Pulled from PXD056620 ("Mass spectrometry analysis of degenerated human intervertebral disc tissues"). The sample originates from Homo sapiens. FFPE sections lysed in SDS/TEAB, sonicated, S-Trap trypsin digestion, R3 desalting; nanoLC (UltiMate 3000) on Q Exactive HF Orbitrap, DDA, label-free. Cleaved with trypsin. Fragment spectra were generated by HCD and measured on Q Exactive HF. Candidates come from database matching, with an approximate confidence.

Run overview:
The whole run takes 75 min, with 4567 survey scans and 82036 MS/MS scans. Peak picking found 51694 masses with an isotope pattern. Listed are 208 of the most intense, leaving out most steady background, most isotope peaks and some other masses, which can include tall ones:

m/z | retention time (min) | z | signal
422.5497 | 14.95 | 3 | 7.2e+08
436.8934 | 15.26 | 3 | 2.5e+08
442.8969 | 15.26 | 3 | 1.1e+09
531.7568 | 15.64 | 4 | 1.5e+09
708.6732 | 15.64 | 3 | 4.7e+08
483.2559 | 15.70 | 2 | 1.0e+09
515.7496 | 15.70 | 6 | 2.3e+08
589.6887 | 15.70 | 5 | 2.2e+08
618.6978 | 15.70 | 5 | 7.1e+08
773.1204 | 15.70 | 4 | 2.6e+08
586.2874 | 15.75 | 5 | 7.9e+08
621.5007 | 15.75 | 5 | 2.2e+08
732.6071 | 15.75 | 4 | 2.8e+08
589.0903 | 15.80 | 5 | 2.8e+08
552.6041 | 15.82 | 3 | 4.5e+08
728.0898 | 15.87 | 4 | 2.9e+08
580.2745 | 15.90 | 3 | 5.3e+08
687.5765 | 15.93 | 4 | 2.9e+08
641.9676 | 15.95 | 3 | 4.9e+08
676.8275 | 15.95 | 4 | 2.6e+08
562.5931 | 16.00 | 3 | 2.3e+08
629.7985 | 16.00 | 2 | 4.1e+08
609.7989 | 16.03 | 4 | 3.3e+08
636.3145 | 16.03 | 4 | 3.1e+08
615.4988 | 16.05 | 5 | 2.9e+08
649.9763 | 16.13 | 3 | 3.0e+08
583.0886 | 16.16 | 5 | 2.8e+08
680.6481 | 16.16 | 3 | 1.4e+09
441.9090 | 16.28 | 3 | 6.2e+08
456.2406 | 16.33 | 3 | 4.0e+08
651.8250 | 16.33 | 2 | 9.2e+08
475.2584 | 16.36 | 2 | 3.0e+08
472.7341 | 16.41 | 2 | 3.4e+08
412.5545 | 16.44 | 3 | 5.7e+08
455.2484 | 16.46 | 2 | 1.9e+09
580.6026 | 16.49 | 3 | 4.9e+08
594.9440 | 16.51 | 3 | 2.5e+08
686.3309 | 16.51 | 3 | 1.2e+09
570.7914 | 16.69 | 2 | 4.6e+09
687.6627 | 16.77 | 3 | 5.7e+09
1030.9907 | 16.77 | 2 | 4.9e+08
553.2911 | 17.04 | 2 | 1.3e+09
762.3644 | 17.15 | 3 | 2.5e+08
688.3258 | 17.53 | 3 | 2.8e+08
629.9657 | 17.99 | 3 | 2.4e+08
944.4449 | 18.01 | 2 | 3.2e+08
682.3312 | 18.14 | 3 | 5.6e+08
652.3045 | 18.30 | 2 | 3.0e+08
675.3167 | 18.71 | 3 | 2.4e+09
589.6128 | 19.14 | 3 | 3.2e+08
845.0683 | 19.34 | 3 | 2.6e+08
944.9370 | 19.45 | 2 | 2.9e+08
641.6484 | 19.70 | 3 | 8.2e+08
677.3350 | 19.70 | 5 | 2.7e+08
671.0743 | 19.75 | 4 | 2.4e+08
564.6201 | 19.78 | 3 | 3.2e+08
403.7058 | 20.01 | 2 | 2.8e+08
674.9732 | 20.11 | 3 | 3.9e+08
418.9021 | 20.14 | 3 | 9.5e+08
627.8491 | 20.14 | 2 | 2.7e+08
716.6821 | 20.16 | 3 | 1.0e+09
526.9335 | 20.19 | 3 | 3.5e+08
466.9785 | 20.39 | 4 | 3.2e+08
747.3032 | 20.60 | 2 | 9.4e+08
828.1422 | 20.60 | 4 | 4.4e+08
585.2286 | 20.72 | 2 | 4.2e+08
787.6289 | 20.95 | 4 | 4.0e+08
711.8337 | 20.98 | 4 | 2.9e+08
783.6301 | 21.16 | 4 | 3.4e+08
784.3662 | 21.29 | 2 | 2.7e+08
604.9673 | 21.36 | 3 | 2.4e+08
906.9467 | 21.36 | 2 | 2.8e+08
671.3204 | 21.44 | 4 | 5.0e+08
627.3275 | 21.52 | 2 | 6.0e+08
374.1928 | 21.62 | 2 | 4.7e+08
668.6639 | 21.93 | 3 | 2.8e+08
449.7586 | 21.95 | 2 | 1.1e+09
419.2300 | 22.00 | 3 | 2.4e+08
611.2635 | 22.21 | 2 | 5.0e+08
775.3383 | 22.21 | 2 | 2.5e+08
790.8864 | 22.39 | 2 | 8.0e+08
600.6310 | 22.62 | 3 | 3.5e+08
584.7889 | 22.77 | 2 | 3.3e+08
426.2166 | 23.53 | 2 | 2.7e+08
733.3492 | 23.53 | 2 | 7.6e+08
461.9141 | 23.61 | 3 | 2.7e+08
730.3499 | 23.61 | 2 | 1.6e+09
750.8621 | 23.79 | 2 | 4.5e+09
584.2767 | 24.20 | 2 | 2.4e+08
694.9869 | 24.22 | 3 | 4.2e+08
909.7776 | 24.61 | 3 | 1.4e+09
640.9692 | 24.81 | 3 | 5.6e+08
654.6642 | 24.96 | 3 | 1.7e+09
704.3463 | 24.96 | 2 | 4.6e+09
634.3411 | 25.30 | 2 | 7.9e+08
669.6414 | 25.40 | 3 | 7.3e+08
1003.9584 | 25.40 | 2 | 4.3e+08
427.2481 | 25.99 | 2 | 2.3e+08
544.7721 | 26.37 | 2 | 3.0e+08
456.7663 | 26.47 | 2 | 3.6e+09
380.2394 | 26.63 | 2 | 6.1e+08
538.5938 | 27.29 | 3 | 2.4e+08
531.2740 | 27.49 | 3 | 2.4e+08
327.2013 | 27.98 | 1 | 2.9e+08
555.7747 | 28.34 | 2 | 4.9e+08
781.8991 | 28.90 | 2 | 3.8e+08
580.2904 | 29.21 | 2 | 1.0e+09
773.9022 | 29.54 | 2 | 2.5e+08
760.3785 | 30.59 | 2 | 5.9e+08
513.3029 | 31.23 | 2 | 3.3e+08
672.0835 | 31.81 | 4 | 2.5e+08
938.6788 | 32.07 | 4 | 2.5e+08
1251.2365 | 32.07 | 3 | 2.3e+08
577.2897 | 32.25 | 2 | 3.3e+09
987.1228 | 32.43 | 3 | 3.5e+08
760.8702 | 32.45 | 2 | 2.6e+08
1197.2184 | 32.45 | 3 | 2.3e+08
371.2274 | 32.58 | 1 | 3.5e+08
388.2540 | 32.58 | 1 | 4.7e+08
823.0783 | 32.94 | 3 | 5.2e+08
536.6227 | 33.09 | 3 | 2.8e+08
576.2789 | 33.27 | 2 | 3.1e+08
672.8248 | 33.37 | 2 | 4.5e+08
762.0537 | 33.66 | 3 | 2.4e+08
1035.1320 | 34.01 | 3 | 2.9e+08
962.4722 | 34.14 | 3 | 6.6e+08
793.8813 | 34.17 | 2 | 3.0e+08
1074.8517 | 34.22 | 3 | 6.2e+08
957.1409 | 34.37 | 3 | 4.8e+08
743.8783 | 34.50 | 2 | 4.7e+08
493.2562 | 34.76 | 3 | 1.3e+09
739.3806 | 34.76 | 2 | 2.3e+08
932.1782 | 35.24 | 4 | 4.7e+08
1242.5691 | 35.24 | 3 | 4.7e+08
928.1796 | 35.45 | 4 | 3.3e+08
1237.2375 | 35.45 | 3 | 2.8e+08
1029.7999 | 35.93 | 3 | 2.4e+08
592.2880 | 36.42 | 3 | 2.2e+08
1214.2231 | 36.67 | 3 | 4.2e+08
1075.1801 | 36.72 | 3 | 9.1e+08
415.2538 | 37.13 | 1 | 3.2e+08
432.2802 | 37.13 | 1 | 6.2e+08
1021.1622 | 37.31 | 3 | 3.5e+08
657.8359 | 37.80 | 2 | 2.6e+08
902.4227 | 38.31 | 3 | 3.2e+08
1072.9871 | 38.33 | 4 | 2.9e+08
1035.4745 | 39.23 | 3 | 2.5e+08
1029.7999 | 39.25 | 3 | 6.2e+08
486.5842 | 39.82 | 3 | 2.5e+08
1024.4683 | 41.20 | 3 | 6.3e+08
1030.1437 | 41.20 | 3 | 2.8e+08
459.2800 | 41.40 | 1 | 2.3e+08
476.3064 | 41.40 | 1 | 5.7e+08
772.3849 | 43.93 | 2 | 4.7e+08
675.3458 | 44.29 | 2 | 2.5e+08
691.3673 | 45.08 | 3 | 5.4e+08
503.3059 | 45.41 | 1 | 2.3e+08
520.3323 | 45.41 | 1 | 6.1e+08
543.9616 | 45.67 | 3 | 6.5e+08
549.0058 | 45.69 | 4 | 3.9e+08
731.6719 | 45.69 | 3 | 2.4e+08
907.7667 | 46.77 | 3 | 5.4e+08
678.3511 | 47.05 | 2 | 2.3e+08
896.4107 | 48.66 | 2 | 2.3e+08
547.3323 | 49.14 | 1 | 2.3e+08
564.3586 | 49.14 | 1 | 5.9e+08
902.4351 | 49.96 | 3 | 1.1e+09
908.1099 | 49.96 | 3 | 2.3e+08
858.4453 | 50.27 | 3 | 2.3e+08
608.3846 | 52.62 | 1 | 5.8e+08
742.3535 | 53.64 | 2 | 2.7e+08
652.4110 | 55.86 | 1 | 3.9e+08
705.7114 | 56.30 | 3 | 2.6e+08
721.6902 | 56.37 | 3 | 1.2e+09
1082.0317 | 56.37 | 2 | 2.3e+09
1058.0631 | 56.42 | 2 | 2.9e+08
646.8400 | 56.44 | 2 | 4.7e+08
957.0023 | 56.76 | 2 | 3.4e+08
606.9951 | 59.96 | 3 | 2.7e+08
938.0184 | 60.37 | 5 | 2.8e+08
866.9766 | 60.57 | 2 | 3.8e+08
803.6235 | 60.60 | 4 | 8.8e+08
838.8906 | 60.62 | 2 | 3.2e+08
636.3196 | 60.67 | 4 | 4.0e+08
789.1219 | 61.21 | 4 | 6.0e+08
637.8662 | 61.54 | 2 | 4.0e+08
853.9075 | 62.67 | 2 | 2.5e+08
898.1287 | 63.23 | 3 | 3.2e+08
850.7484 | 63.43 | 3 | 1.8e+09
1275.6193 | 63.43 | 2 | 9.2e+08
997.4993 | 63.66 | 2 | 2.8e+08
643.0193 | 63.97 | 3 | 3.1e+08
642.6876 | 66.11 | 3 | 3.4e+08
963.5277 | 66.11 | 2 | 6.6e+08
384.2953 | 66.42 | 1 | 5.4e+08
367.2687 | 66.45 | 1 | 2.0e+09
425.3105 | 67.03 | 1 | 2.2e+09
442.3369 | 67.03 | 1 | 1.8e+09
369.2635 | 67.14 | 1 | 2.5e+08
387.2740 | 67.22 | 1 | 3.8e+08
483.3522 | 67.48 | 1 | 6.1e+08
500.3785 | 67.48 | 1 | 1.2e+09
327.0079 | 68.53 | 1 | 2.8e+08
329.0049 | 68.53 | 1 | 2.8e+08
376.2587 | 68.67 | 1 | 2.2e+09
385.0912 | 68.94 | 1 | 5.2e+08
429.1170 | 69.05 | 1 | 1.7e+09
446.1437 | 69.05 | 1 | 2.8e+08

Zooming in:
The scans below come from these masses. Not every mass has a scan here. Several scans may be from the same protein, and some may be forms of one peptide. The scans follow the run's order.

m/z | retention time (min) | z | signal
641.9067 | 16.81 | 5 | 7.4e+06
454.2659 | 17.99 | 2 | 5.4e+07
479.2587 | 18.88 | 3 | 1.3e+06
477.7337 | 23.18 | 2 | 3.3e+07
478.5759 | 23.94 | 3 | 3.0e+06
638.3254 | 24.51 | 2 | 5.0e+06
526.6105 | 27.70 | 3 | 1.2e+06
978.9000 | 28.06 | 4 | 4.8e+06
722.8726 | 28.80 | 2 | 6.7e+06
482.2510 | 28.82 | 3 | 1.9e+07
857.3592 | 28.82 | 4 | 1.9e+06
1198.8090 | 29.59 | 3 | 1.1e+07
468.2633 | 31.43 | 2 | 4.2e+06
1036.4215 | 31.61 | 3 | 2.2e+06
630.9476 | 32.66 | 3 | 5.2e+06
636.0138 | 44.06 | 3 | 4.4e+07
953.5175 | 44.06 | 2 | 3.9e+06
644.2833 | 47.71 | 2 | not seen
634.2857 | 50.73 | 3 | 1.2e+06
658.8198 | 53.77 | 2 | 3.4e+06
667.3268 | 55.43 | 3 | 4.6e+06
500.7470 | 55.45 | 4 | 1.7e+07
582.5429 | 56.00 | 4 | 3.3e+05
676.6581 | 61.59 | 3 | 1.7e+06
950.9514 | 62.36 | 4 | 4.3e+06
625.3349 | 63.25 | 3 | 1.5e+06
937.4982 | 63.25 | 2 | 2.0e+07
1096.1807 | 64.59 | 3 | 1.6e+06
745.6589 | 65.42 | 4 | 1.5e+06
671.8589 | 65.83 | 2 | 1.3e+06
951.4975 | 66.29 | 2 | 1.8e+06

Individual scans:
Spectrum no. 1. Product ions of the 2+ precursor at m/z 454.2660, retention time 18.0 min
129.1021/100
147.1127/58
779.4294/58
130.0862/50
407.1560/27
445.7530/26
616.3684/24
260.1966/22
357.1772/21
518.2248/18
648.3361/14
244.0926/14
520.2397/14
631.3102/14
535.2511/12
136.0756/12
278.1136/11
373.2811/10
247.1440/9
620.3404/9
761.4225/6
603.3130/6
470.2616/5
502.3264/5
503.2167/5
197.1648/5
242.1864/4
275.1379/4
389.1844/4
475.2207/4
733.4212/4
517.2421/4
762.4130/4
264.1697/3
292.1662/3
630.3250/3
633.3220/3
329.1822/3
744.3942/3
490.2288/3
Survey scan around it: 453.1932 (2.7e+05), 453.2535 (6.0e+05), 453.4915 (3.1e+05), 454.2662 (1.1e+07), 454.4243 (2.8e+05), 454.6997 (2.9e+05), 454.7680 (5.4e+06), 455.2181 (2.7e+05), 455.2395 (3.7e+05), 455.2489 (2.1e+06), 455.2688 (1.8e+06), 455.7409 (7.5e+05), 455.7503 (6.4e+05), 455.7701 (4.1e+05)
Matched peaks: {"147.11": "y1+", "260.20": "y2+", "373.28": "y3+", "502.33": "y4+", "616.37": "y5+", "779.43": "y6+", "292.17": "b2+", "535.25": "b4+", "648.34": "b5+", "761.42": "b6+", "129.10": "y1-H2O+", "130.09": "y1-NH3+", "242.19": "y2-H2O+", "275.14": "b2-NH3+", "389.18": "b3-NH3+", "517.24": "b4-H2O+", "518.22": "b4-NH3+", "630.33": "b5-H2O+", "631.31": "b5-NH3+", "744.39": "b6-NH3+", "264.17": "a2+", "620.34": "a5+", "733.42": "a6+", "445.75": "precursor-NH3++", "244.09": "int(NE)", "278.11": "int(YN)", "357.18": "int(NEL)", "407.16": "int(YNE)", "470.26": "int(NELL)", "520.24": "int(YNEL)", "136.08": "imm. Y"}
Putative peptide: KYNELLK
Probability: 0.99

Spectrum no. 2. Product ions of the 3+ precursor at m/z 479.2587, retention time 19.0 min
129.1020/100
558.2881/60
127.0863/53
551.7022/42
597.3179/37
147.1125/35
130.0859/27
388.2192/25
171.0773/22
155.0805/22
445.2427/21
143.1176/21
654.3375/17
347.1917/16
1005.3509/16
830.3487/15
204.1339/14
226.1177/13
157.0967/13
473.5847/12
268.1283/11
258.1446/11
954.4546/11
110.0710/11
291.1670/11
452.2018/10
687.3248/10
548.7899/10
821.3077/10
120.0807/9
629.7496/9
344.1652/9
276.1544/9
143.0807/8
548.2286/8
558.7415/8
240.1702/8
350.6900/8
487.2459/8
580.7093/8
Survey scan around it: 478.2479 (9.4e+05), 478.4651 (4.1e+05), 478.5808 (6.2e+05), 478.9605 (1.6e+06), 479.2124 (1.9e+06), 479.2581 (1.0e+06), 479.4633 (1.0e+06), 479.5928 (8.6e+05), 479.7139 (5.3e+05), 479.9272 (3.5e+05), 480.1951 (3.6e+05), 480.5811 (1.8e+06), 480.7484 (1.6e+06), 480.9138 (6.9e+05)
Matched peaks: {"147.11": "y1+", "276.15": "y2+", "347.19": "y3+", "954.45": "y8+", "548.79": "y9++", "597.32": "y10++", "654.34": "y11++", "129.10": "y1-H2O+", "130.09": "y1-NH3+", "258.14": "y2-H2O+", "226.12": "b2-NH3+", "487.25": "b8-NH3++", "473.58": "precursor-NH3+++", "120.08": "imm. F"}
Putative peptide: KNPK[+14.0157]FMETVAEK
Probability: 0.85

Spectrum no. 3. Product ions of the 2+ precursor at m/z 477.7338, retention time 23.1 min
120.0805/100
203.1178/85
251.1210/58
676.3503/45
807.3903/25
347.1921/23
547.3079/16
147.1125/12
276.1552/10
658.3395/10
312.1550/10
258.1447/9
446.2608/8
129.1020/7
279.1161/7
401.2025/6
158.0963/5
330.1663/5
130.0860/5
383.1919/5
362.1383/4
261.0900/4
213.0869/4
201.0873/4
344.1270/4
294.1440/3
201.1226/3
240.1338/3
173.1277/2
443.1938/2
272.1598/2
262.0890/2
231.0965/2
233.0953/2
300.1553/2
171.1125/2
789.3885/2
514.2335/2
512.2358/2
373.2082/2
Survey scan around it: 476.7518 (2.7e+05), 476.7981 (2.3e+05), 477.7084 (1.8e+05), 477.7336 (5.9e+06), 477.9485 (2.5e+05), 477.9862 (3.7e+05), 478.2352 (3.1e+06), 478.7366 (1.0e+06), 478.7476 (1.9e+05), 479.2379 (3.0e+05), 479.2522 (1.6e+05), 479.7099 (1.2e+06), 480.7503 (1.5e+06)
Against scan 2, the neutral mass is about 481.30 Da lighter. The peaks in common include that scan's y1+, y2+ and y3+.
Matched peaks: {"147.11": "y1+", "276.16": "y2+", "347.19": "y3+", "446.26": "y4+", "547.31": "y5+", "676.35": "y6+", "807.39": "y7+", "279.12": "b2+", "129.10": "y1-H2O+", "130.09": "y1-NH3+", "258.14": "y2-H2O+", "330.17": "y3-NH3+", "658.34": "y6-H2O+", "251.12": "a2+", "171.11": "int(VA)", "173.13": "int(TV-CO)", "201.09": "int(AE)", "201.12": "int(TV)", "213.09": "int(ET-H2O)", "231.10": "int(ET)", "233.10": "int(ME-CO)", "261.09": "int(ME)", "272.16": "int(TVA)", "300.16": "int(VAE)", "344.13": "int(MET-H2O)", "362.14": "int(MET)", "401.20": "int(ETVA)", "120.08": "imm. F"}
Putative peptide: FMETVAEK
Probability: 0.99

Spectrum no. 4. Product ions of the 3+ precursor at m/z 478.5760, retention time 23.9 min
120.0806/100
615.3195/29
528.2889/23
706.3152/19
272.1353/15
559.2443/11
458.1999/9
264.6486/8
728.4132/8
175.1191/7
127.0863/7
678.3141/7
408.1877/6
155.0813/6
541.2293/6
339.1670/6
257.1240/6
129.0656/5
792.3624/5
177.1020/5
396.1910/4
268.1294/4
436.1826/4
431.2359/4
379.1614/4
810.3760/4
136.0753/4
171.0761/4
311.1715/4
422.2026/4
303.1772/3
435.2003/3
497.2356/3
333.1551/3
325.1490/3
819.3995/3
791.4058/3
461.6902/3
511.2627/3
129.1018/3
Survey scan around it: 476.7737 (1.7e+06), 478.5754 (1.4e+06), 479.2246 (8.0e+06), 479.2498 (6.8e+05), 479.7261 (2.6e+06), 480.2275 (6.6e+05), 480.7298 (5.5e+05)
Matched peaks: {"175.12": "y1+", "303.18": "y2+", "431.24": "y3+", "528.29": "y4+", "264.65": "y4++", "615.32": "y5+", "272.14": "b2+", "458.20": "b4+", "559.24": "b5+", "706.32": "b6+", "819.40": "b7+", "511.26": "y4-NH3+", "791.41": "a7+", "257.12": "int(QQ)", "120.08": "imm. F"}
Putative peptide: RN[+0.9840]AN[+0.9840]TFISPQQR
Probability: 0.99

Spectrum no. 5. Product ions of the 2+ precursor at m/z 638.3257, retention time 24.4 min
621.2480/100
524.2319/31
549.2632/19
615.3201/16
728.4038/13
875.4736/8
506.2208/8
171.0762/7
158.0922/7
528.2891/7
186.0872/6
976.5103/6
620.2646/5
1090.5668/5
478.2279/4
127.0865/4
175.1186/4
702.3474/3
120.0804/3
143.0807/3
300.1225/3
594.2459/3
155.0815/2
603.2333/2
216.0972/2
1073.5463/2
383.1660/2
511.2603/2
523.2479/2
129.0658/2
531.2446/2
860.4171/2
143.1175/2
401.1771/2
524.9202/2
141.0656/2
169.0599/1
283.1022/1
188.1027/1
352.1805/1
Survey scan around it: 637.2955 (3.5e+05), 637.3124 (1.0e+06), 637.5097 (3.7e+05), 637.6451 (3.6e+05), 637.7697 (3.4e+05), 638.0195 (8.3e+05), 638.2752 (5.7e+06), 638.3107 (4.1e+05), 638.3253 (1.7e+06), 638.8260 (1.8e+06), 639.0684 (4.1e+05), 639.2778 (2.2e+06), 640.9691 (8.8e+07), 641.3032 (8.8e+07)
Against scan 4, the neutral mass is about 158.07 Da lighter. The peaks in common include that scan's y1+, y4+ and y5+. Moved by the same mass: scan 4's b5+ to 401.18 (b4+ here).
Matched peaks: {"175.12": "y1+", "528.29": "y4+", "615.32": "y5+", "728.40": "y6+", "875.47": "y7+", "1090.57": "y9+", "186.09": "b2+", "401.18": "b4+", "511.26": "y4-NH3+", "169.06": "b2-NH3+", "283.10": "b3-NH3+", "383.17": "b4-H2O+", "158.09": "a2+", "120.08": "imm. F"}
Putative peptide: NANTFISPQQR
Probability: 0.99

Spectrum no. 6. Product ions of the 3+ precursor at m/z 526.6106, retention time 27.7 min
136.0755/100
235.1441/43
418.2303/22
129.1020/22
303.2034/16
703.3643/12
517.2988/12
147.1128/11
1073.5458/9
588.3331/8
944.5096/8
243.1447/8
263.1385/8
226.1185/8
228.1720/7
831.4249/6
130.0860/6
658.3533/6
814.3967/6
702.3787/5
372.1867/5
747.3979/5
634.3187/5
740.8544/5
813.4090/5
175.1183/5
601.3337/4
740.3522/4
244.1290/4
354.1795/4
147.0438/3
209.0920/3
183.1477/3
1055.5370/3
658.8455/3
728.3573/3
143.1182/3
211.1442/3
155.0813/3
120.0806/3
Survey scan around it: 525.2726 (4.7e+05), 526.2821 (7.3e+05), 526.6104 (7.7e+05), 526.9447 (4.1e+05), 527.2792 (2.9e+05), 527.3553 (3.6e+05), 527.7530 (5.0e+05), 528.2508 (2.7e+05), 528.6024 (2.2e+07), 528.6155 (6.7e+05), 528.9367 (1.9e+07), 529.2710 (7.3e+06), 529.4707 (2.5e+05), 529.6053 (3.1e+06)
Matched peaks: {"147.11": "y1+", "303.20": "y3+", "418.23": "y4+", "517.30": "y5+", "588.33": "y6+", "703.36": "y7+", "831.42": "y8+", "944.51": "y9+", "1073.55": "y10+", "601.33": "y11++", "658.35": "y12++", "263.14": "b2+", "634.32": "b5+", "747.40": "b6+", "129.10": "y1-H2O+", "130.09": "y1-NH3+", "228.17": "y2-H2O+", "814.40": "y8-NH3+", "1055.54": "y10-H2O+", "235.14": "a2+", "243.14": "int(NK)", "354.18": "int(NKE-H2O)", "372.19": "int(NKE)", "136.08": "imm. Y"}
Putative peptide: YVNKEIQN[+0.9840]AVN[+0.9840]GVK
Probability: 0.90
Close rivals: YVNKEIQ[+0.9840]NAVN[+0.9840]GVK (prob. 0.10)
The doubt is over which residue is modified.

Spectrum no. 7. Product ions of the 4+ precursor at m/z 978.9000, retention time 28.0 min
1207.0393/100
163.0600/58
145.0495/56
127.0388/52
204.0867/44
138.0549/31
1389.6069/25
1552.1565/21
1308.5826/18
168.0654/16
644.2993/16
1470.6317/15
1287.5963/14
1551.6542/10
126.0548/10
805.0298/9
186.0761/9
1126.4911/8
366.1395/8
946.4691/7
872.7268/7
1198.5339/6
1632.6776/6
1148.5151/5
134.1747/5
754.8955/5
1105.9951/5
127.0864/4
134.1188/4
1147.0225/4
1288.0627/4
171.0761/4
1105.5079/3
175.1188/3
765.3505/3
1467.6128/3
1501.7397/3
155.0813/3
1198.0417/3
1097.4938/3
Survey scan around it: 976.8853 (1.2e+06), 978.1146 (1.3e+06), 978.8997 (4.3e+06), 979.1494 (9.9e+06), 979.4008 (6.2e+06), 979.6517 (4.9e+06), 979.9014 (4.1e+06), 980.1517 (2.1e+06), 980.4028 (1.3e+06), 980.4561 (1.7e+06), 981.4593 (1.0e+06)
Matched peaks: {"175.12": "y1+", "946.47": "y7+", "1287.60": "y10+", "644.30": "y10++", "1501.74": "y12+", "138.05": "ox HexNAc fragment", "168.07": "ox HexNAc-2H2O", "186.08": "ox HexNAc-H2O", "204.09": "ox HexNAc", "366.14": "ox HexHexNAc", "805.03": "Y1+++", "872.73": "Y2+++", "1105.51": "Y0++", "1207.04": "Y1++", "1308.58": "Y2++", "1389.61": "Y3++", "1470.63": "Y4++", "1551.65": "Y5++", "1552.16": "Y5++ M+1"}
Putative peptide: YRC[+57.0215]N[+1702.5813]DTIPEDYETHQLR
Probability: 0.90

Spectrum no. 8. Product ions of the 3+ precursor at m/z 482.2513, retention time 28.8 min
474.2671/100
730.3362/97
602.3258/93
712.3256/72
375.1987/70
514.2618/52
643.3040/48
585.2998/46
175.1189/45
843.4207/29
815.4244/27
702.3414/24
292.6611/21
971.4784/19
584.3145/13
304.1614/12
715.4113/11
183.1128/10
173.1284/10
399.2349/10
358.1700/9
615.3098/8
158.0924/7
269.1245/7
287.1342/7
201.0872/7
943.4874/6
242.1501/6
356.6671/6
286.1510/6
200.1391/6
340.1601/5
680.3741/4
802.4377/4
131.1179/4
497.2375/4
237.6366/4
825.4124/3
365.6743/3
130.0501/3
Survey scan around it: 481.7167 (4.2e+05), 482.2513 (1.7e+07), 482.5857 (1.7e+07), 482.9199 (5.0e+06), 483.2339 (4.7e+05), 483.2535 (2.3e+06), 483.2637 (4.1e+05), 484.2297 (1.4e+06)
Matched peaks: {"175.12": "y1+", "304.16": "y2+", "375.20": "y3+", "474.27": "y4+", "237.64": "y4++", "602.33": "y5+", "715.41": "y6+", "802.44": "y7+", "286.15": "b2+", "399.23": "b3+", "514.26": "b4+", "643.30": "b5+", "730.34": "b6+", "365.67": "b6++", "843.42": "b7+", "971.48": "b8+", "158.09": "y1-NH3+", "287.13": "y2-NH3+", "358.17": "y3-NH3+", "584.31": "y5-H2O+", "585.30": "y5-NH3+", "292.66": "y5-H2O++", "269.12": "b2-NH3+", "497.24": "b4-NH3+", "712.33": "b6-H2O+", "356.67": "b6-H2O++", "825.41": "b7-H2O+", "615.31": "a5+", "702.34": "a6+", "815.42": "a7+", "943.49": "a8+", "201.09": "int(AE)", "242.15": "int(LQ)"}
Putative peptide: RELDESLQVAER
Probability: 0.99

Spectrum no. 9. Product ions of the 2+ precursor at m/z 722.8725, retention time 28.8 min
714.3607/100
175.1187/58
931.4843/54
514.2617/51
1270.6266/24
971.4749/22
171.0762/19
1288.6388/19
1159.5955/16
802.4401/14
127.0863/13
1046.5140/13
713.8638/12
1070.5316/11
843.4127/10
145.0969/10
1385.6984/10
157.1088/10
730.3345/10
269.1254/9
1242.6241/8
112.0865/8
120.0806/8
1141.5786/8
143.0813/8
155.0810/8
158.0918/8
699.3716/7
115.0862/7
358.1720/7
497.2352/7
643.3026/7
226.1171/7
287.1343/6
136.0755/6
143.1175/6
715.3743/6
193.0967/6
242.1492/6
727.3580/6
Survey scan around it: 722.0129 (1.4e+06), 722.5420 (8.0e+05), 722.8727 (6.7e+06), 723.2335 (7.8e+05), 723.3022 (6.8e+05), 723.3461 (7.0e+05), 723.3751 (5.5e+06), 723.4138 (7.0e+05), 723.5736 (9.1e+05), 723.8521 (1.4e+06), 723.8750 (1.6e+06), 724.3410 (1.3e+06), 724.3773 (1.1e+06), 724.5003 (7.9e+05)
Same neutral mass as scan 8, at another charge and at about the same time. The peaks in common include that scan's b4+, b5+, b6+, b7+, b8+, y1+ and y7+.
Matched peaks: {"175.12": "y1+", "802.44": "y7+", "931.48": "y8+", "1046.51": "y9+", "1159.60": "y10+", "1288.64": "y11+", "514.26": "b4+", "643.30": "b5+", "730.33": "b6+", "843.41": "b7+", "971.47": "b8+", "1141.58": "b10+", "1270.63": "b11+", "157.11": "y1-H2O+", "158.09": "y1-NH3+", "287.13": "y2-NH3+", "358.17": "y3-NH3+", "269.13": "b2-NH3+", "497.24": "b4-NH3+", "1242.62": "a11+", "713.86": "precursor-H2O++", "714.36": "precursor-NH3++", "242.15": "int(LQ)", "112.09": "imm. R-NH3"}
Putative peptide: RELDESLQVAER
Probability: 0.99

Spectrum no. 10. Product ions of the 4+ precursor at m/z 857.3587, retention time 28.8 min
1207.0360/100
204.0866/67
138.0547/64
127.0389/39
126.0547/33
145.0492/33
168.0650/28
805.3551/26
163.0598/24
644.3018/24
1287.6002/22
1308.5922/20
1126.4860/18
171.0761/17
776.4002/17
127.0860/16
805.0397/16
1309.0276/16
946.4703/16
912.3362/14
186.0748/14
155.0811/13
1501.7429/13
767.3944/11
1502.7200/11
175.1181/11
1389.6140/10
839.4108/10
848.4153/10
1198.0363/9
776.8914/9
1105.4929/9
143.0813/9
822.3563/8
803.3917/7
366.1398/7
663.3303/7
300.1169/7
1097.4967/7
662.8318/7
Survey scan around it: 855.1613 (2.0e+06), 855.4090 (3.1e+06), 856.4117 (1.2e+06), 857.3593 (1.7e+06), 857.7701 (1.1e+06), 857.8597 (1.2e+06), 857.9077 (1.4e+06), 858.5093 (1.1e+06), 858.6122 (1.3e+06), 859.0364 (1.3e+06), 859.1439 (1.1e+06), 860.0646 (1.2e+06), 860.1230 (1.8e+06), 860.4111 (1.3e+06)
Matched peaks: {"175.12": "y1+", "946.47": "y7+", "1287.60": "y10+", "644.30": "y10++", "1501.74": "y12+", "138.05": "ox HexNAc fragment", "168.07": "ox HexNAc-2H2O", "186.07": "ox HexNAc-H2O", "204.09": "ox HexNAc", "366.14": "ox HexHexNAc", "805.04": "Y1+++", "1105.49": "Y0++", "1207.04": "Y1++", "1308.59": "Y2++", "1389.61": "Y3++"}
Putative peptide: YRC[+57.0215]N[+1216.4229]DTIPEDYETHQLR
Probability: 0.90

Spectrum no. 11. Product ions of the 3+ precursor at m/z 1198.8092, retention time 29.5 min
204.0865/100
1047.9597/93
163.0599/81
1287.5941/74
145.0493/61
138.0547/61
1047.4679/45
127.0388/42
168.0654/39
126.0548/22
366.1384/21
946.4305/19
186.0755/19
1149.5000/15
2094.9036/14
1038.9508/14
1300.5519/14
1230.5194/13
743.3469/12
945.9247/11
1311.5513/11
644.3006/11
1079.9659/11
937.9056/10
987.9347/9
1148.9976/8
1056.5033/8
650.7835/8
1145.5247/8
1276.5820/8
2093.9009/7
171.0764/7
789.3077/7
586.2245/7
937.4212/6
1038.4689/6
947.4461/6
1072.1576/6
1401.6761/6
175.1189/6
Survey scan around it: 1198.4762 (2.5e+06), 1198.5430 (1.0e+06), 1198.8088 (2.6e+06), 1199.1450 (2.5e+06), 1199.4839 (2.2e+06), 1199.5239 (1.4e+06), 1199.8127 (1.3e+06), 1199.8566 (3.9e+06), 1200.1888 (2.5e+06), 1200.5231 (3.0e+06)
Matched peaks: none made
Putative peptide: no peptide assigned

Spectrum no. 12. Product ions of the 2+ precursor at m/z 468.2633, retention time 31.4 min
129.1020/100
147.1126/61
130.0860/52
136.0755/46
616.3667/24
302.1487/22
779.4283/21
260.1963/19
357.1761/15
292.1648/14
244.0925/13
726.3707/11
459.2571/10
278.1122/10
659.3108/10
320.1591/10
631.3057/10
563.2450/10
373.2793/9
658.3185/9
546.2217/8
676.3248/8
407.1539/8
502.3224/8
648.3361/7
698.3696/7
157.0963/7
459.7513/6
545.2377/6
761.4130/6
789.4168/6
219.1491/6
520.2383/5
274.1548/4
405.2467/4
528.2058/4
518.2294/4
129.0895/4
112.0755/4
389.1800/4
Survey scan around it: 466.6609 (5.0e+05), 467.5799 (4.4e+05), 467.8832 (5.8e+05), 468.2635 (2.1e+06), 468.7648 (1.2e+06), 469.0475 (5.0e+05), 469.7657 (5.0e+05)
Against scan 1, the neutral mass is about 27.99 Da heavier. Shared peaks include scan 1's y1+, y2+, y3+, y4+, y5+ and y6+. Shifted by that mass: scan 1's b2+ to 320.16, b4+ to 563.25, b5+ to 676.32, b6+ to 789.42.
Matched peaks: {"147.11": "y1+", "260.20": "y2+", "373.28": "y3+", "502.32": "y4+", "616.37": "y5+", "779.43": "y6+", "157.10": "b1+", "320.16": "b2+", "563.25": "b4+", "676.32": "b5+", "789.42": "b6+", "130.09": "y1-NH3+", "761.41": "y6-H2O+", "302.15": "b2-H2O+", "545.24": "b4-H2O+", "546.22": "b4-NH3+", "658.32": "b5-H2O+", "659.31": "b5-NH3+", "129.10": "a1+", "292.16": "a2+", "648.34": "a5+", "459.26": "precursor-H2O++", "459.75": "precursor-NH3++", "244.09": "int(NE)", "278.11": "int(YN)", "357.18": "int(NEL)", "407.15": "int(YNE)", "520.24": "int(YNEL)", "136.08": "imm. Y"}
Putative peptide: [+27.9949]-KYNELLK
Probability: 0.90

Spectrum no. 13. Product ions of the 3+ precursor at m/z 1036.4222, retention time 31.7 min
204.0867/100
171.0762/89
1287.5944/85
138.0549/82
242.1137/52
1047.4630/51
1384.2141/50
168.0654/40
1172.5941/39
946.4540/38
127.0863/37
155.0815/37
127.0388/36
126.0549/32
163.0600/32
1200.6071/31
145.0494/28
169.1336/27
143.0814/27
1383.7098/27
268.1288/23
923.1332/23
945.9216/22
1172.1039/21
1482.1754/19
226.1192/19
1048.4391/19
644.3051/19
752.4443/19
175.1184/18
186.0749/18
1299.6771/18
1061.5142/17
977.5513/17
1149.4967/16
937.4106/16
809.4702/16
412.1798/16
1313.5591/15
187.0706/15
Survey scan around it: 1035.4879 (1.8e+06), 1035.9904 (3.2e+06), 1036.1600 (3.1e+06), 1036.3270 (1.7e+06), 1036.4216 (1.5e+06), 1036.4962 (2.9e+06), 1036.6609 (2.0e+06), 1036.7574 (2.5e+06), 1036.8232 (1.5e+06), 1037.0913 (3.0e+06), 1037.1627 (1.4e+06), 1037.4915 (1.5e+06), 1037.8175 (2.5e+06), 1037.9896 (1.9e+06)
Matched peaks: {"175.12": "y1+", "1061.51": "y8+", "1287.59": "y10+", "644.31": "y10++", "138.05": "ox HexNAc fragment", "168.07": "ox HexNAc-2H2O", "186.07": "ox HexNAc-H2O", "204.09": "ox HexNAc", "945.92": "Y0++", "1047.46": "Y1++"}
Putative peptide: C[+57.0215]N[+1216.4229]DTIPEDYETHQLR
Probability: 0.90

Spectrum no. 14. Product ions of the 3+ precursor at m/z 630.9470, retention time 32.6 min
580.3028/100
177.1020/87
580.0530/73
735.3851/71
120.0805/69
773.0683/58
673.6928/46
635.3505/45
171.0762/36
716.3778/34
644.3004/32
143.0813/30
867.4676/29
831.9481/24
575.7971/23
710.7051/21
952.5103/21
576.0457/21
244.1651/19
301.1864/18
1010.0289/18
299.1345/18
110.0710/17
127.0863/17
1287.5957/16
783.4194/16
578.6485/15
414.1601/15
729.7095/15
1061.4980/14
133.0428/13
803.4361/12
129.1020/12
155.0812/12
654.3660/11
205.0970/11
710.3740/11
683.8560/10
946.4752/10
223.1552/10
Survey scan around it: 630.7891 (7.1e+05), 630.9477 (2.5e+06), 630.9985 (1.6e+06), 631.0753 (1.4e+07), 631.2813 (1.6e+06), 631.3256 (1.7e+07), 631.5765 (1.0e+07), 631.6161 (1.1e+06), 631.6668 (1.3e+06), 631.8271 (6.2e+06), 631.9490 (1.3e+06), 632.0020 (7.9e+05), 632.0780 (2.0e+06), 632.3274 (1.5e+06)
Matched peaks: {"654.37": "y5+", "946.48": "y7+", "1061.50": "y8+", "1287.60": "y10+", "644.30": "y10++", "133.04": "a1+", "110.07": "imm. H"}
Putative peptide: C[+57.0215]NDTIPEDYETHQLR
Probability: 0.90

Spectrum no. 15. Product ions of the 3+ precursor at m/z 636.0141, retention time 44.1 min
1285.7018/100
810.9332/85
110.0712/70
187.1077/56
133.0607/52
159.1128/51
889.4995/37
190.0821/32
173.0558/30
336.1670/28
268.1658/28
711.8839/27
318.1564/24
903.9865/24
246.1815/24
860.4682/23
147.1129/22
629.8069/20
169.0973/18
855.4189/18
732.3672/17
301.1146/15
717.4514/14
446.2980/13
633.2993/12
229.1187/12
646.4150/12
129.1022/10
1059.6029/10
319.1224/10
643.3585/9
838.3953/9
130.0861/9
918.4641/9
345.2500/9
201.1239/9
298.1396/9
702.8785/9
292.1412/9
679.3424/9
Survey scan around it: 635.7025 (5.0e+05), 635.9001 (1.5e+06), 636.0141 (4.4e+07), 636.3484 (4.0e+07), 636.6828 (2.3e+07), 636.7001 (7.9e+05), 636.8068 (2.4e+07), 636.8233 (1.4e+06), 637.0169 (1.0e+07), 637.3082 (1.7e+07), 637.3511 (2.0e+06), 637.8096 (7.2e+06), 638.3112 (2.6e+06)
Matched peaks: {"147.11": "y1+", "246.18": "y2+", "345.25": "y3+", "446.30": "y4+", "646.42": "y6+", "717.45": "y7+", "889.50": "y9+", "1059.60": "y11+", "1285.70": "y13+", "643.36": "y13++", "711.88": "y14++", "810.93": "y16++", "860.47": "y17++", "903.99": "y18++", "187.11": "b2+", "918.46": "b9+", "129.10": "y1-H2O+", "130.09": "y1-NH3+", "702.88": "y14-H2O++", "169.10": "b2-H2O+", "268.17": "b3-H2O+", "159.11": "a2+", "173.06": "int(GD)", "201.12": "int(SL)", "298.14": "int(PEA)", "318.16": "int(PTH-H2O)", "336.17": "int(PTH)", "633.30": "int(PTHPEA)", "110.07": "imm. H"}
Putative peptide: VSVPTHPEAVGDASLTVVK
Probability: 0.99

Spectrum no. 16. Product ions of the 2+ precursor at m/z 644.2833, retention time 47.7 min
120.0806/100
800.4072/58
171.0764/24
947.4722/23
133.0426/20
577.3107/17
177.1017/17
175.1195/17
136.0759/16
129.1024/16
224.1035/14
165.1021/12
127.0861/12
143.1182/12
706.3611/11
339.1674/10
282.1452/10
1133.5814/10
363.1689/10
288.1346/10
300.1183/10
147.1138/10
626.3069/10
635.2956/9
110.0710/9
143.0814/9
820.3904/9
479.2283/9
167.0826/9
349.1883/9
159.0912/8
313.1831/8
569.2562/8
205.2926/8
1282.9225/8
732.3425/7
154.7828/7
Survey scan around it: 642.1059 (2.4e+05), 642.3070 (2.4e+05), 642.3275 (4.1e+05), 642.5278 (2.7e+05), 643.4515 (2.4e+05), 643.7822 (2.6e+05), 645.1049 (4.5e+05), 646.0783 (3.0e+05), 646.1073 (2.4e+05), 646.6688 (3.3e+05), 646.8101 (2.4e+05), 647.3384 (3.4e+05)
Matched peaks: none made
Putative peptide: unknown

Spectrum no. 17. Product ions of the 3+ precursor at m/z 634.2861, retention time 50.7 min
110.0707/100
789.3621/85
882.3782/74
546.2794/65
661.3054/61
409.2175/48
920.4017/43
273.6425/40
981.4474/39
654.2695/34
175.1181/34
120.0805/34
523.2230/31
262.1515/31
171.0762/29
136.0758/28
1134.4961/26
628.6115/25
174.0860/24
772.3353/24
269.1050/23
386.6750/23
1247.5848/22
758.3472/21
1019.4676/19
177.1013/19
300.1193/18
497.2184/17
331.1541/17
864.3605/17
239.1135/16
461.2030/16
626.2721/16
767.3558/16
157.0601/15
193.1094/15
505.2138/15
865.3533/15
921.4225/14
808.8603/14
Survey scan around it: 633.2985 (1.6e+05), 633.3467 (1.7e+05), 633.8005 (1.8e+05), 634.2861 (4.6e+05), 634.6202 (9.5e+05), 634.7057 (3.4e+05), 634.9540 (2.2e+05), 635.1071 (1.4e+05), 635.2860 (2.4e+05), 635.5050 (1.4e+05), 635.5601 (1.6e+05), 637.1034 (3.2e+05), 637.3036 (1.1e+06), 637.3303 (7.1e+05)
Matched peaks: {"175.12": "y1+", "262.15": "y2+", "409.22": "y3+", "546.28": "y4+", "273.64": "y4++", "661.31": "y5+", "331.15": "y5++", "789.36": "y6+", "920.40": "y7+", "1019.47": "y8+", "1134.50": "y9+", "1247.58": "y10+", "758.35": "y12++", "808.86": "y13++", "157.06": "b1+", "523.22": "b4+", "654.27": "b5+", "767.36": "b6+", "882.38": "b7+", "981.45": "b8+", "772.34": "y6-NH3+", "386.68": "y6-NH3++", "505.21": "b4-H2O+", "864.36": "b7-H2O+", "865.35": "b7-NH3+", "626.27": "a5+", "628.61": "precursor-NH3+++", "239.11": "int(TH)", "269.11": "int(HM)", "497.22": "int(HMLD)", "110.07": "imm. H", "120.08": "imm. F"}
Putative peptide: [+27.9949]-QQTHMLDVMQDHFSR
Probability: 0.90

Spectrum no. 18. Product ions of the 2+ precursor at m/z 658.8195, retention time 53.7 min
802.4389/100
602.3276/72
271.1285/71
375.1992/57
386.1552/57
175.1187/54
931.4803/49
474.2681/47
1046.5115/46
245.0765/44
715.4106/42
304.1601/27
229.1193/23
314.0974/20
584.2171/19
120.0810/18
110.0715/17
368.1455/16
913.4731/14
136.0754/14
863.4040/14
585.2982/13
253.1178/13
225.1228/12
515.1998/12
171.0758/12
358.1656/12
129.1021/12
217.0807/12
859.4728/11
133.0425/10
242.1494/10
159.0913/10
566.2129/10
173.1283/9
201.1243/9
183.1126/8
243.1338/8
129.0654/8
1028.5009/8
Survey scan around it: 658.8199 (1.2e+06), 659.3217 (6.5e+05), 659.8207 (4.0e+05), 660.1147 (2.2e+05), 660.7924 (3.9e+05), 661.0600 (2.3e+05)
Against scan 9, this peptide measures about 128.11 Da lighter. Recurring here: that scan's y1+, y7+, y8+ and y9+. Moved by the same mass: that scan's b4+ to 386.16 (b3+ here), b5+ to 515.20 (b4+ here).
Matched peaks: {"175.12": "y1+", "304.16": "y2+", "375.20": "y3+", "474.27": "y4+", "602.33": "y5+", "715.41": "y6+", "802.44": "y7+", "931.48": "y8+", "1046.51": "y9+", "271.13": "b2+", "386.16": "b3+", "515.20": "b4+", "585.30": "y5-NH3+", "913.47": "y8-H2O+", "1028.50": "y9-H2O+", "253.12": "b2-H2O+", "368.15": "b3-H2O+", "584.22": "b5-H2O+", "243.13": "a2+", "358.17": "a3+", "173.13": "int(SL-CO)", "183.11": "int(SL-H2O)", "201.12": "int(SL)", "217.08": "int(ES)", "229.12": "int(LD)", "242.15": "int(LQ)", "245.08": "int(DE)"}
Putative peptide: [+27.9949]-ELDESLQVAER
Probability: 0.85

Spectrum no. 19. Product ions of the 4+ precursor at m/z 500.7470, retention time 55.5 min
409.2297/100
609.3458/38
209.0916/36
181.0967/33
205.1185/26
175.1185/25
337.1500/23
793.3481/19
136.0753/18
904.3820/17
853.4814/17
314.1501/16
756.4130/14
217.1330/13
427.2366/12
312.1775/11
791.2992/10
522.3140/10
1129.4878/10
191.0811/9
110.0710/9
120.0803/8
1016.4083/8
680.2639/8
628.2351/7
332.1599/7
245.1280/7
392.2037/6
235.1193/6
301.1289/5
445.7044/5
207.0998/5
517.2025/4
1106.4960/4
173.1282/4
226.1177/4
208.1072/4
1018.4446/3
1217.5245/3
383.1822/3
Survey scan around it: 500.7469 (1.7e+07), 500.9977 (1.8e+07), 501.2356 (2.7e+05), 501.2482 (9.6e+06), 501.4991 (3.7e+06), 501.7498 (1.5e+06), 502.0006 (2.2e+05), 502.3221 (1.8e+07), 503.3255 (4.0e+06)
Matched peaks: {"175.12": "y1+", "312.18": "y2+", "409.23": "y3+", "205.12": "y3++", "522.31": "y4+", "609.35": "y5+", "756.41": "y6+", "427.24": "y7++", "392.20": "y3-NH3+", "209.09": "b2-H2O+", "337.15": "b3-H2O+", "1016.41": "b8-H2O+", "1129.49": "b9-H2O+", "217.13": "int(PF-CO)", "226.12": "int(PQ)", "235.12": "int(PH)", "245.13": "int(PF)", "301.13": "int(YH)", "314.15": "int(PFS-H2O)", "332.16": "int(PFS)", "517.20": "int(DTYH)", "110.07": "imm. H", "120.08": "imm. F", "136.08": "imm. Y"}
Putative peptide: EPQDTYHYLPFSLPHR
Probability: 0.90

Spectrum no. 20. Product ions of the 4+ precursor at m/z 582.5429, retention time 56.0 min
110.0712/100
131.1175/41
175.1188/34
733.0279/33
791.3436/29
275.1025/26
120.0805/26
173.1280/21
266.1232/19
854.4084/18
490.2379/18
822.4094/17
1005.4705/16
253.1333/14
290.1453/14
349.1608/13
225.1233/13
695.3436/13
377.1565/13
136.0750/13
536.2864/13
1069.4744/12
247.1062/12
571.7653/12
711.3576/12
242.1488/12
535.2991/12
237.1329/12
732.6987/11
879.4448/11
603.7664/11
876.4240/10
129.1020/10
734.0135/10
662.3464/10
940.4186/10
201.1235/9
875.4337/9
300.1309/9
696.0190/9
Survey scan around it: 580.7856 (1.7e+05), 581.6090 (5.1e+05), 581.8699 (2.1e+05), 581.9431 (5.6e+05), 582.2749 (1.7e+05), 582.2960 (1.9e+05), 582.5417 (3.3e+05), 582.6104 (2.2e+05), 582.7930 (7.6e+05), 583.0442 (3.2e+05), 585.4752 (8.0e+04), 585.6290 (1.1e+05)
Matched peaks: {"175.12": "y1+", "290.15": "y2+", "536.29": "y4+", "940.42": "y7+", "1069.47": "y8+", "603.77": "y9++", "854.41": "y14++", "696.02": "y18+++", "242.15": "b2+", "876.42": "y7-CH4SO+", "1005.47": "y8-CH4SO+", "571.77": "y9-CH4SO++", "822.41": "y14-CH4SO++", "225.12": "b2-NH3+", "490.24": "b5-NH3+", "173.13": "int(SI-CO)", "201.12": "int(SI)", "110.07": "imm. H", "120.08": "imm. F"}
Putative peptide: LQGAHLTSILSHEEQM[+15.9949]FVN[+0.9840]R
Probability: 0.85

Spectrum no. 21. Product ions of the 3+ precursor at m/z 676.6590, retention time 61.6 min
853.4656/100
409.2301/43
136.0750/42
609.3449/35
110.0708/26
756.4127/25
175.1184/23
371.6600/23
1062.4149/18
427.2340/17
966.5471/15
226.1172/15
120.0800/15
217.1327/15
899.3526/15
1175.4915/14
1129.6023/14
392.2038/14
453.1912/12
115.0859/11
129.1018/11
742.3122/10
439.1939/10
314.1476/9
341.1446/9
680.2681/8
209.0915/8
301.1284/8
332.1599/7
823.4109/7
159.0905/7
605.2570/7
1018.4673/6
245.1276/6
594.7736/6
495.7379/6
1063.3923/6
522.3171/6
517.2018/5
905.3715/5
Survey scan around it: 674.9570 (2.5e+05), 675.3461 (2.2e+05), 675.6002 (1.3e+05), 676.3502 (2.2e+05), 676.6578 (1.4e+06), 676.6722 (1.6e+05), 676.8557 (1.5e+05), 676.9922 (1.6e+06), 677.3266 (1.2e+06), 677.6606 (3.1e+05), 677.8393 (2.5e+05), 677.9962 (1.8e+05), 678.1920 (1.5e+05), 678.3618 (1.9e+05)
Against scan 19, the neutral mass is about 28.00 Da heavier. Shared peaks include that scan's y1+, y3+, y4+, y5+, y6+ and y7++.
Matched peaks: {"175.12": "y1+", "409.23": "y3+", "522.32": "y4+", "609.34": "y5+", "756.41": "y6+", "853.47": "y7+", "427.23": "y7++", "966.55": "y8+", "1129.60": "y9+", "823.41": "y13++", "899.35": "b7+", "1062.41": "b8+", "1175.49": "b9+", "392.20": "y3-NH3+", "217.13": "int(PF-CO)", "226.12": "int(PQ)", "245.13": "int(PF)", "301.13": "int(YH)", "314.15": "int(PFS-H2O)", "332.16": "int(PFS)", "341.14": "int(PQD)", "517.20": "int(DTYH)", "605.26": "int(PQDTY)", "742.31": "int(PQDTYH)", "110.07": "imm. H", "120.08": "imm. F", "136.08": "imm. Y"}
Putative peptide: [+27.9949]-EPQDTYHYLPFSLPHR
Probability: 0.80

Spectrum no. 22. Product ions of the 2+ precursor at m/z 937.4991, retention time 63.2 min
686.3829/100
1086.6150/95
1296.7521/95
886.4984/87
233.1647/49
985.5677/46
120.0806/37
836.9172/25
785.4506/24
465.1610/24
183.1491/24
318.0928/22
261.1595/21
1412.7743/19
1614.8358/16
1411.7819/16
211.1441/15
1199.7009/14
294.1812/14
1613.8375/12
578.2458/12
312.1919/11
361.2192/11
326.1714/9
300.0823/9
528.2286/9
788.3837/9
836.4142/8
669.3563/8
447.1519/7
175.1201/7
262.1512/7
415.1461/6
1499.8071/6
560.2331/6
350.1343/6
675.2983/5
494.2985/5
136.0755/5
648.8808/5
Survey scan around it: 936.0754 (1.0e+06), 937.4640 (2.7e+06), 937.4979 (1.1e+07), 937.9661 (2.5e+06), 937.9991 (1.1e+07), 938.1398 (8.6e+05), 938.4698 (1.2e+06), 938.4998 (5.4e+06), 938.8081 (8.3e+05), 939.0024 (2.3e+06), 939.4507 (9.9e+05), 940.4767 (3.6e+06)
Matched peaks: {"175.12": "y1+", "262.15": "y2+", "361.22": "y3+", "686.38": "y6+", "785.45": "y7+", "886.50": "y8+", "985.57": "y9+", "1086.62": "y10+", "1199.70": "y11+", "1296.75": "y12+", "648.88": "y12++", "1411.78": "y13+", "1613.84": "y15+", "261.16": "b2+", "578.25": "b5+", "675.30": "b6+", "788.38": "b7+", "669.36": "y6-NH3+", "560.23": "b5-H2O+", "233.16": "a2+", "183.15": "int(PI-CO)", "211.14": "int(PI)", "294.18": "int(PIT-H2O)", "300.08": "int(DSD-H2O)", "312.19": "int(PIT)", "318.09": "int(DSD)", "326.17": "int(DPI)", "350.13": "int(FDS)", "415.15": "int(DSDP)", "465.16": "int(FDSD)", "120.08": "imm. F", "1412.77": "y13+ M+1", "1614.84": "y15+ M+1"}
Putative peptide: LFDSDPITVTVPVEVSR
Probability: 0.99

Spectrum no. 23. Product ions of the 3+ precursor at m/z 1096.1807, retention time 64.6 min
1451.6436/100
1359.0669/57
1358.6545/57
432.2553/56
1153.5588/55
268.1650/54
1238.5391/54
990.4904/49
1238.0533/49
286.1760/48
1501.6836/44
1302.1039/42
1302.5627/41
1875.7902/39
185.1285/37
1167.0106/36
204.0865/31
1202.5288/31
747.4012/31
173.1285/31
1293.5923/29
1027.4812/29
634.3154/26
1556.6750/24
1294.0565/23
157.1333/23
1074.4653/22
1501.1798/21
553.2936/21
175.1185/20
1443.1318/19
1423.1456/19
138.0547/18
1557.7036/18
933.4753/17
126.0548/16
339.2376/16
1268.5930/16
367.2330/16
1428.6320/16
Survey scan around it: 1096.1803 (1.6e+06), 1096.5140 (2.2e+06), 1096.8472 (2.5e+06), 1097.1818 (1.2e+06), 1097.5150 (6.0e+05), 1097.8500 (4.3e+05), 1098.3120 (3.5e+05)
Matched peaks: {"175.12": "y1+", "432.26": "y4+", "634.32": "y6+", "747.40": "y7+", "933.48": "y8+", "990.49": "y9+", "1153.56": "y10+", "1268.59": "y11+", "1428.63": "y12+", "1556.68": "y13+", "1875.79": "y16+", "1167.01": "y19++", "1202.53": "y20++", "1238.05": "y21++", "1423.15": "y24++", "1451.64": "y25++", "1501.18": "y26++", "185.13": "b2+", "286.18": "b3+", "1443.13": "y25-NH3++", "268.17": "b3-H2O+", "367.23": "b4-H2O+", "553.29": "b6-H2O+", "157.13": "a2+", "1501.68": "y26++ M+1"}
Putative peptide: LATVGELQAAWRN[+0.9840]GFDQC[+57.0215]DYGWLSDASVR
Probability: 0.90

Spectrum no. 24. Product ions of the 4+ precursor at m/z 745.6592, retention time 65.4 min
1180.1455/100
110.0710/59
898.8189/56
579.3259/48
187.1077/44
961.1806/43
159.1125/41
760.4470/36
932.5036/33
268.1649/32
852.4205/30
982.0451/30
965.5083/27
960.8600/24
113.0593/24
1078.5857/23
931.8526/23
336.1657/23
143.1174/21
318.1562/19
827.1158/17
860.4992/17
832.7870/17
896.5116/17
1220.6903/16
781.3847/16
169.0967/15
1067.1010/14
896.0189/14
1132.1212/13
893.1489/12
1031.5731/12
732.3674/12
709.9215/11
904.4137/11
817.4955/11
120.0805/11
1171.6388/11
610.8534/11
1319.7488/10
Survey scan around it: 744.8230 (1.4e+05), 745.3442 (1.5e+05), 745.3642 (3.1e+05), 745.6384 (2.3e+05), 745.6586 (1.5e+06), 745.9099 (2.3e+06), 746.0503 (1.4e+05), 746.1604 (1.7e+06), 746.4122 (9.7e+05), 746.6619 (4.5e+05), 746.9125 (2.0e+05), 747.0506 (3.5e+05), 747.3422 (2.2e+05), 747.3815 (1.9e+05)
Relative to scan 15, this peptide measures about 1073.59 Da heavier. Recurring here: scan 15's b2+. Moved by the same mass, divided by the ion's charge: scan 15's y1+ to 1220.69 (y11+ here), y13++ to 1180.15 (y23++ here).
Matched peaks: {"579.33": "y5+", "781.38": "y7+", "852.42": "y8+", "965.51": "y9+", "1078.59": "y10+", "1220.69": "y11+", "610.85": "y11++", "709.92": "y13++", "760.45": "y14++", "860.50": "y16++", "896.02": "y17++", "982.05": "y19++", "1031.57": "y20++", "1067.10": "y21++", "1180.15": "y23++", "832.79": "y24+++", "898.82": "y26+++", "931.85": "y27+++", "960.86": "y28+++", "187.11": "b2+", "1171.64": "y23-NH3++", "169.10": "b2-H2O+", "268.16": "b3-H2O+", "159.11": "a2+", "318.16": "int(PTH-H2O)", "336.17": "int(PTH)", "110.07": "imm. H"}
Putative peptide: VSVPTHPEAVGDASLTVVK[+14.0157]LLASDAGLYR
Probability: 0.90

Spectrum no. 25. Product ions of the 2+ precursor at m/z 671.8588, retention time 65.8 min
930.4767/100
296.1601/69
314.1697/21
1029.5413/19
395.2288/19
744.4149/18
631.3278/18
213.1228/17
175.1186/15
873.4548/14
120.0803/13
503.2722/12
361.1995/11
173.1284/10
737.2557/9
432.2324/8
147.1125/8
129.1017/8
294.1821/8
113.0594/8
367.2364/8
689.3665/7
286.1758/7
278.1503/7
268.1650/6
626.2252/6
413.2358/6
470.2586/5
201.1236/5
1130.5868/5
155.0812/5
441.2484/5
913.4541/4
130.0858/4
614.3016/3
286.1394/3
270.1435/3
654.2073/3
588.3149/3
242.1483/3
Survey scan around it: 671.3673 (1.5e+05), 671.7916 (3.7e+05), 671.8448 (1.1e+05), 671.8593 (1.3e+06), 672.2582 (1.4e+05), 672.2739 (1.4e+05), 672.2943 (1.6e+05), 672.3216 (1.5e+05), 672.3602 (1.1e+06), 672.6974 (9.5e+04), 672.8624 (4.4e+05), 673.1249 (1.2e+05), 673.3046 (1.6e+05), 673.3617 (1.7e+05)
Matched peaks: {"175.12": "y1+", "361.20": "y2+", "432.23": "y3+", "503.27": "y4+", "631.33": "y5+", "744.41": "y6+", "873.45": "y7+", "930.48": "y8+", "1029.54": "y9+", "1130.59": "y10+", "213.12": "b2+", "314.17": "b3+", "413.24": "b4+", "470.26": "b5+", "614.30": "y5-NH3+", "913.45": "y8-NH3+", "296.16": "b3-H2O+", "395.23": "b4-H2O+", "286.18": "a3+", "173.13": "int(TV-CO)", "201.12": "int(TV)", "242.15": "int(LQ)", "286.14": "int(VGE)"}
Putative peptide: [+27.9949]-LATVGELQAAWR
Probability: 0.85

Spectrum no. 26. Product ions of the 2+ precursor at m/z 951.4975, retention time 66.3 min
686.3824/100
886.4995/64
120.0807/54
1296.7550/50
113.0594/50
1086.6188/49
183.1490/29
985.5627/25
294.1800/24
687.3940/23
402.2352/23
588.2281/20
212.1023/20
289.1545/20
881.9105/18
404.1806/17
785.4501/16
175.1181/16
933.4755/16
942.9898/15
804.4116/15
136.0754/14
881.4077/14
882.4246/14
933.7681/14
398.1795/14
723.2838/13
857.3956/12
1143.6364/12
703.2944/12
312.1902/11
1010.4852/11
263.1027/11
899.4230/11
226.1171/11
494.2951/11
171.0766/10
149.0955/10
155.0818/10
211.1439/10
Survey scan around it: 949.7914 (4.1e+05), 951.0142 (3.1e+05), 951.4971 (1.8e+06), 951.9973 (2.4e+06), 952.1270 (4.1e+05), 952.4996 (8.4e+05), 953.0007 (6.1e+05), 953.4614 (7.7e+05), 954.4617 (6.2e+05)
Relative to scan 22, this peptide measures about 28.00 Da heavier. Recurring here: that scan's y1+, y6+, y7+, y8+, y9+, y10+ and y12+. Moved by the same mass: that scan's b2+ to 289.15, b6+ to 703.29.
Matched peaks: {"175.12": "y1+", "686.38": "y6+", "785.45": "y7+", "886.50": "y8+", "985.56": "y9+", "1086.62": "y10+", "1296.76": "y12+", "289.15": "b2+", "404.18": "b3+", "703.29": "b6+", "588.23": "b5-H2O+", "899.42": "b8-H2O+", "942.99": "precursor-NH3++", "183.15": "int(PI-CO)", "211.14": "int(PI)", "263.10": "int(FD)", "294.18": "int(PIT-H2O)", "312.19": "int(PIT)", "120.08": "imm. F"}
Putative peptide: [+27.9949]-LFDSDPITVTVPVEVSR
Probability: 0.85

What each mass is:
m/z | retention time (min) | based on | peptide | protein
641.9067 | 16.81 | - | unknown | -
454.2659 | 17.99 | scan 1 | KYNELLK | CLU
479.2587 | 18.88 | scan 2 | KNPK[+14.0157]FMETVAEK | CLU
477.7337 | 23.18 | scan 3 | FMETVAEK | CLU
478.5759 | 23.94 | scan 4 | RN[+0.9840]AN[+0.9840]TFISPQQR | MGP
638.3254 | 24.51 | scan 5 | NANTFISPQQR | MGP
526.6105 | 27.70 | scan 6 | YVNKEIQN[+0.9840]AVN[+0.9840]GVK (site uncertain) | CLU
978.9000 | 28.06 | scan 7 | YRC[+57.0215]N[+1702.5813]DTIPEDYETHQLR | COMP
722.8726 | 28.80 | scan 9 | RELDESLQVAER | CLU
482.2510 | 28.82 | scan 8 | RELDESLQVAER | CLU
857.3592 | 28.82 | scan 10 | YRC[+57.0215]N[+1216.4229]DTIPEDYETHQLR | COMP
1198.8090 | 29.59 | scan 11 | unknown | -
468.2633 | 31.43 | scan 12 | [+27.9949]-KYNELLK | CLU
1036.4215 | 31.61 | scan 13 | C[+57.0215]N[+1216.4229]DTIPEDYETHQLR | COMP
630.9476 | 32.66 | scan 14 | C[+57.0215]NDTIPEDYETHQLR | COMP
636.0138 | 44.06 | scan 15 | VSVPTHPEAVGDASLTVVK | VCAN
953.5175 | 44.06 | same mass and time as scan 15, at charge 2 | VSVPTHPEAVGDASLTVVK | VCAN
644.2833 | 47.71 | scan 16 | unknown | -
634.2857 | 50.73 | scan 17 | [+27.9949]-QQTHMLDVMQDHFSR | CLU
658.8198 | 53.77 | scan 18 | [+27.9949]-ELDESLQVAER | CLU
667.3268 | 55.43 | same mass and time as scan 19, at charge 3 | EPQDTYHYLPFSLPHR | CLU
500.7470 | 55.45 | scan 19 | EPQDTYHYLPFSLPHR | CLU
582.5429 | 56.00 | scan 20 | LQGAHLTSILSHEEQM[+15.9949]FVN[+0.9840]R | VCAN
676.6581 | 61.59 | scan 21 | [+27.9949]-EPQDTYHYLPFSLPHR (uncertain) | CLU, if the peptide is right
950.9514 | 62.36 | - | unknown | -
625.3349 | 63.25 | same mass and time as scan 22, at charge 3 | LFDSDPITVTVPVEVSR | CLU
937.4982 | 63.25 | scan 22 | LFDSDPITVTVPVEVSR | CLU
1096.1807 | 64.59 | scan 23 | LATVGELQAAWRN[+0.9840]GFDQC[+57.0215]DYGWLSDASVR | VCAN
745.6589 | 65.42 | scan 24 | VSVPTHPEAVGDASLTVVK[+14.0157]LLASDAGLYR | VCAN
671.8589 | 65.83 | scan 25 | [+27.9949]-LATVGELQAAWR | VCAN
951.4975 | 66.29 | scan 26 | [+27.9949]-LFDSDPITVTVPVEVSR | CLU

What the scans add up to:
- Scans 1, 2, 3, 6, 8, 9, 12, 17, 18, 19, 22 and 26: 9 peptides of Clusterin (CLU, P10909). These scans cover residues 41-54, 168-182, 199-214, 325-336, 340-346 and 409-437 of its 449 residues. Scan 21 may belong here too.
- Scans 4 and 5: 2 peptides of Matrix Gla protein (MGP, P08493). These scans cover residues 38-49 of its 103 residues.
- Scans 7, 10, 13 and 14: 2 peptides of Cartilage oligomeric matrix protein (COMP, P49747). These scans cover residues 739-755 of its 757 residues.
- Scans 15, 20, 23, 24 and 25: 5 peptides of Versican core protein (VCAN, P13611). These scans cover residues 101-129, 277-305 and 3199-3218 of its 3396 residues.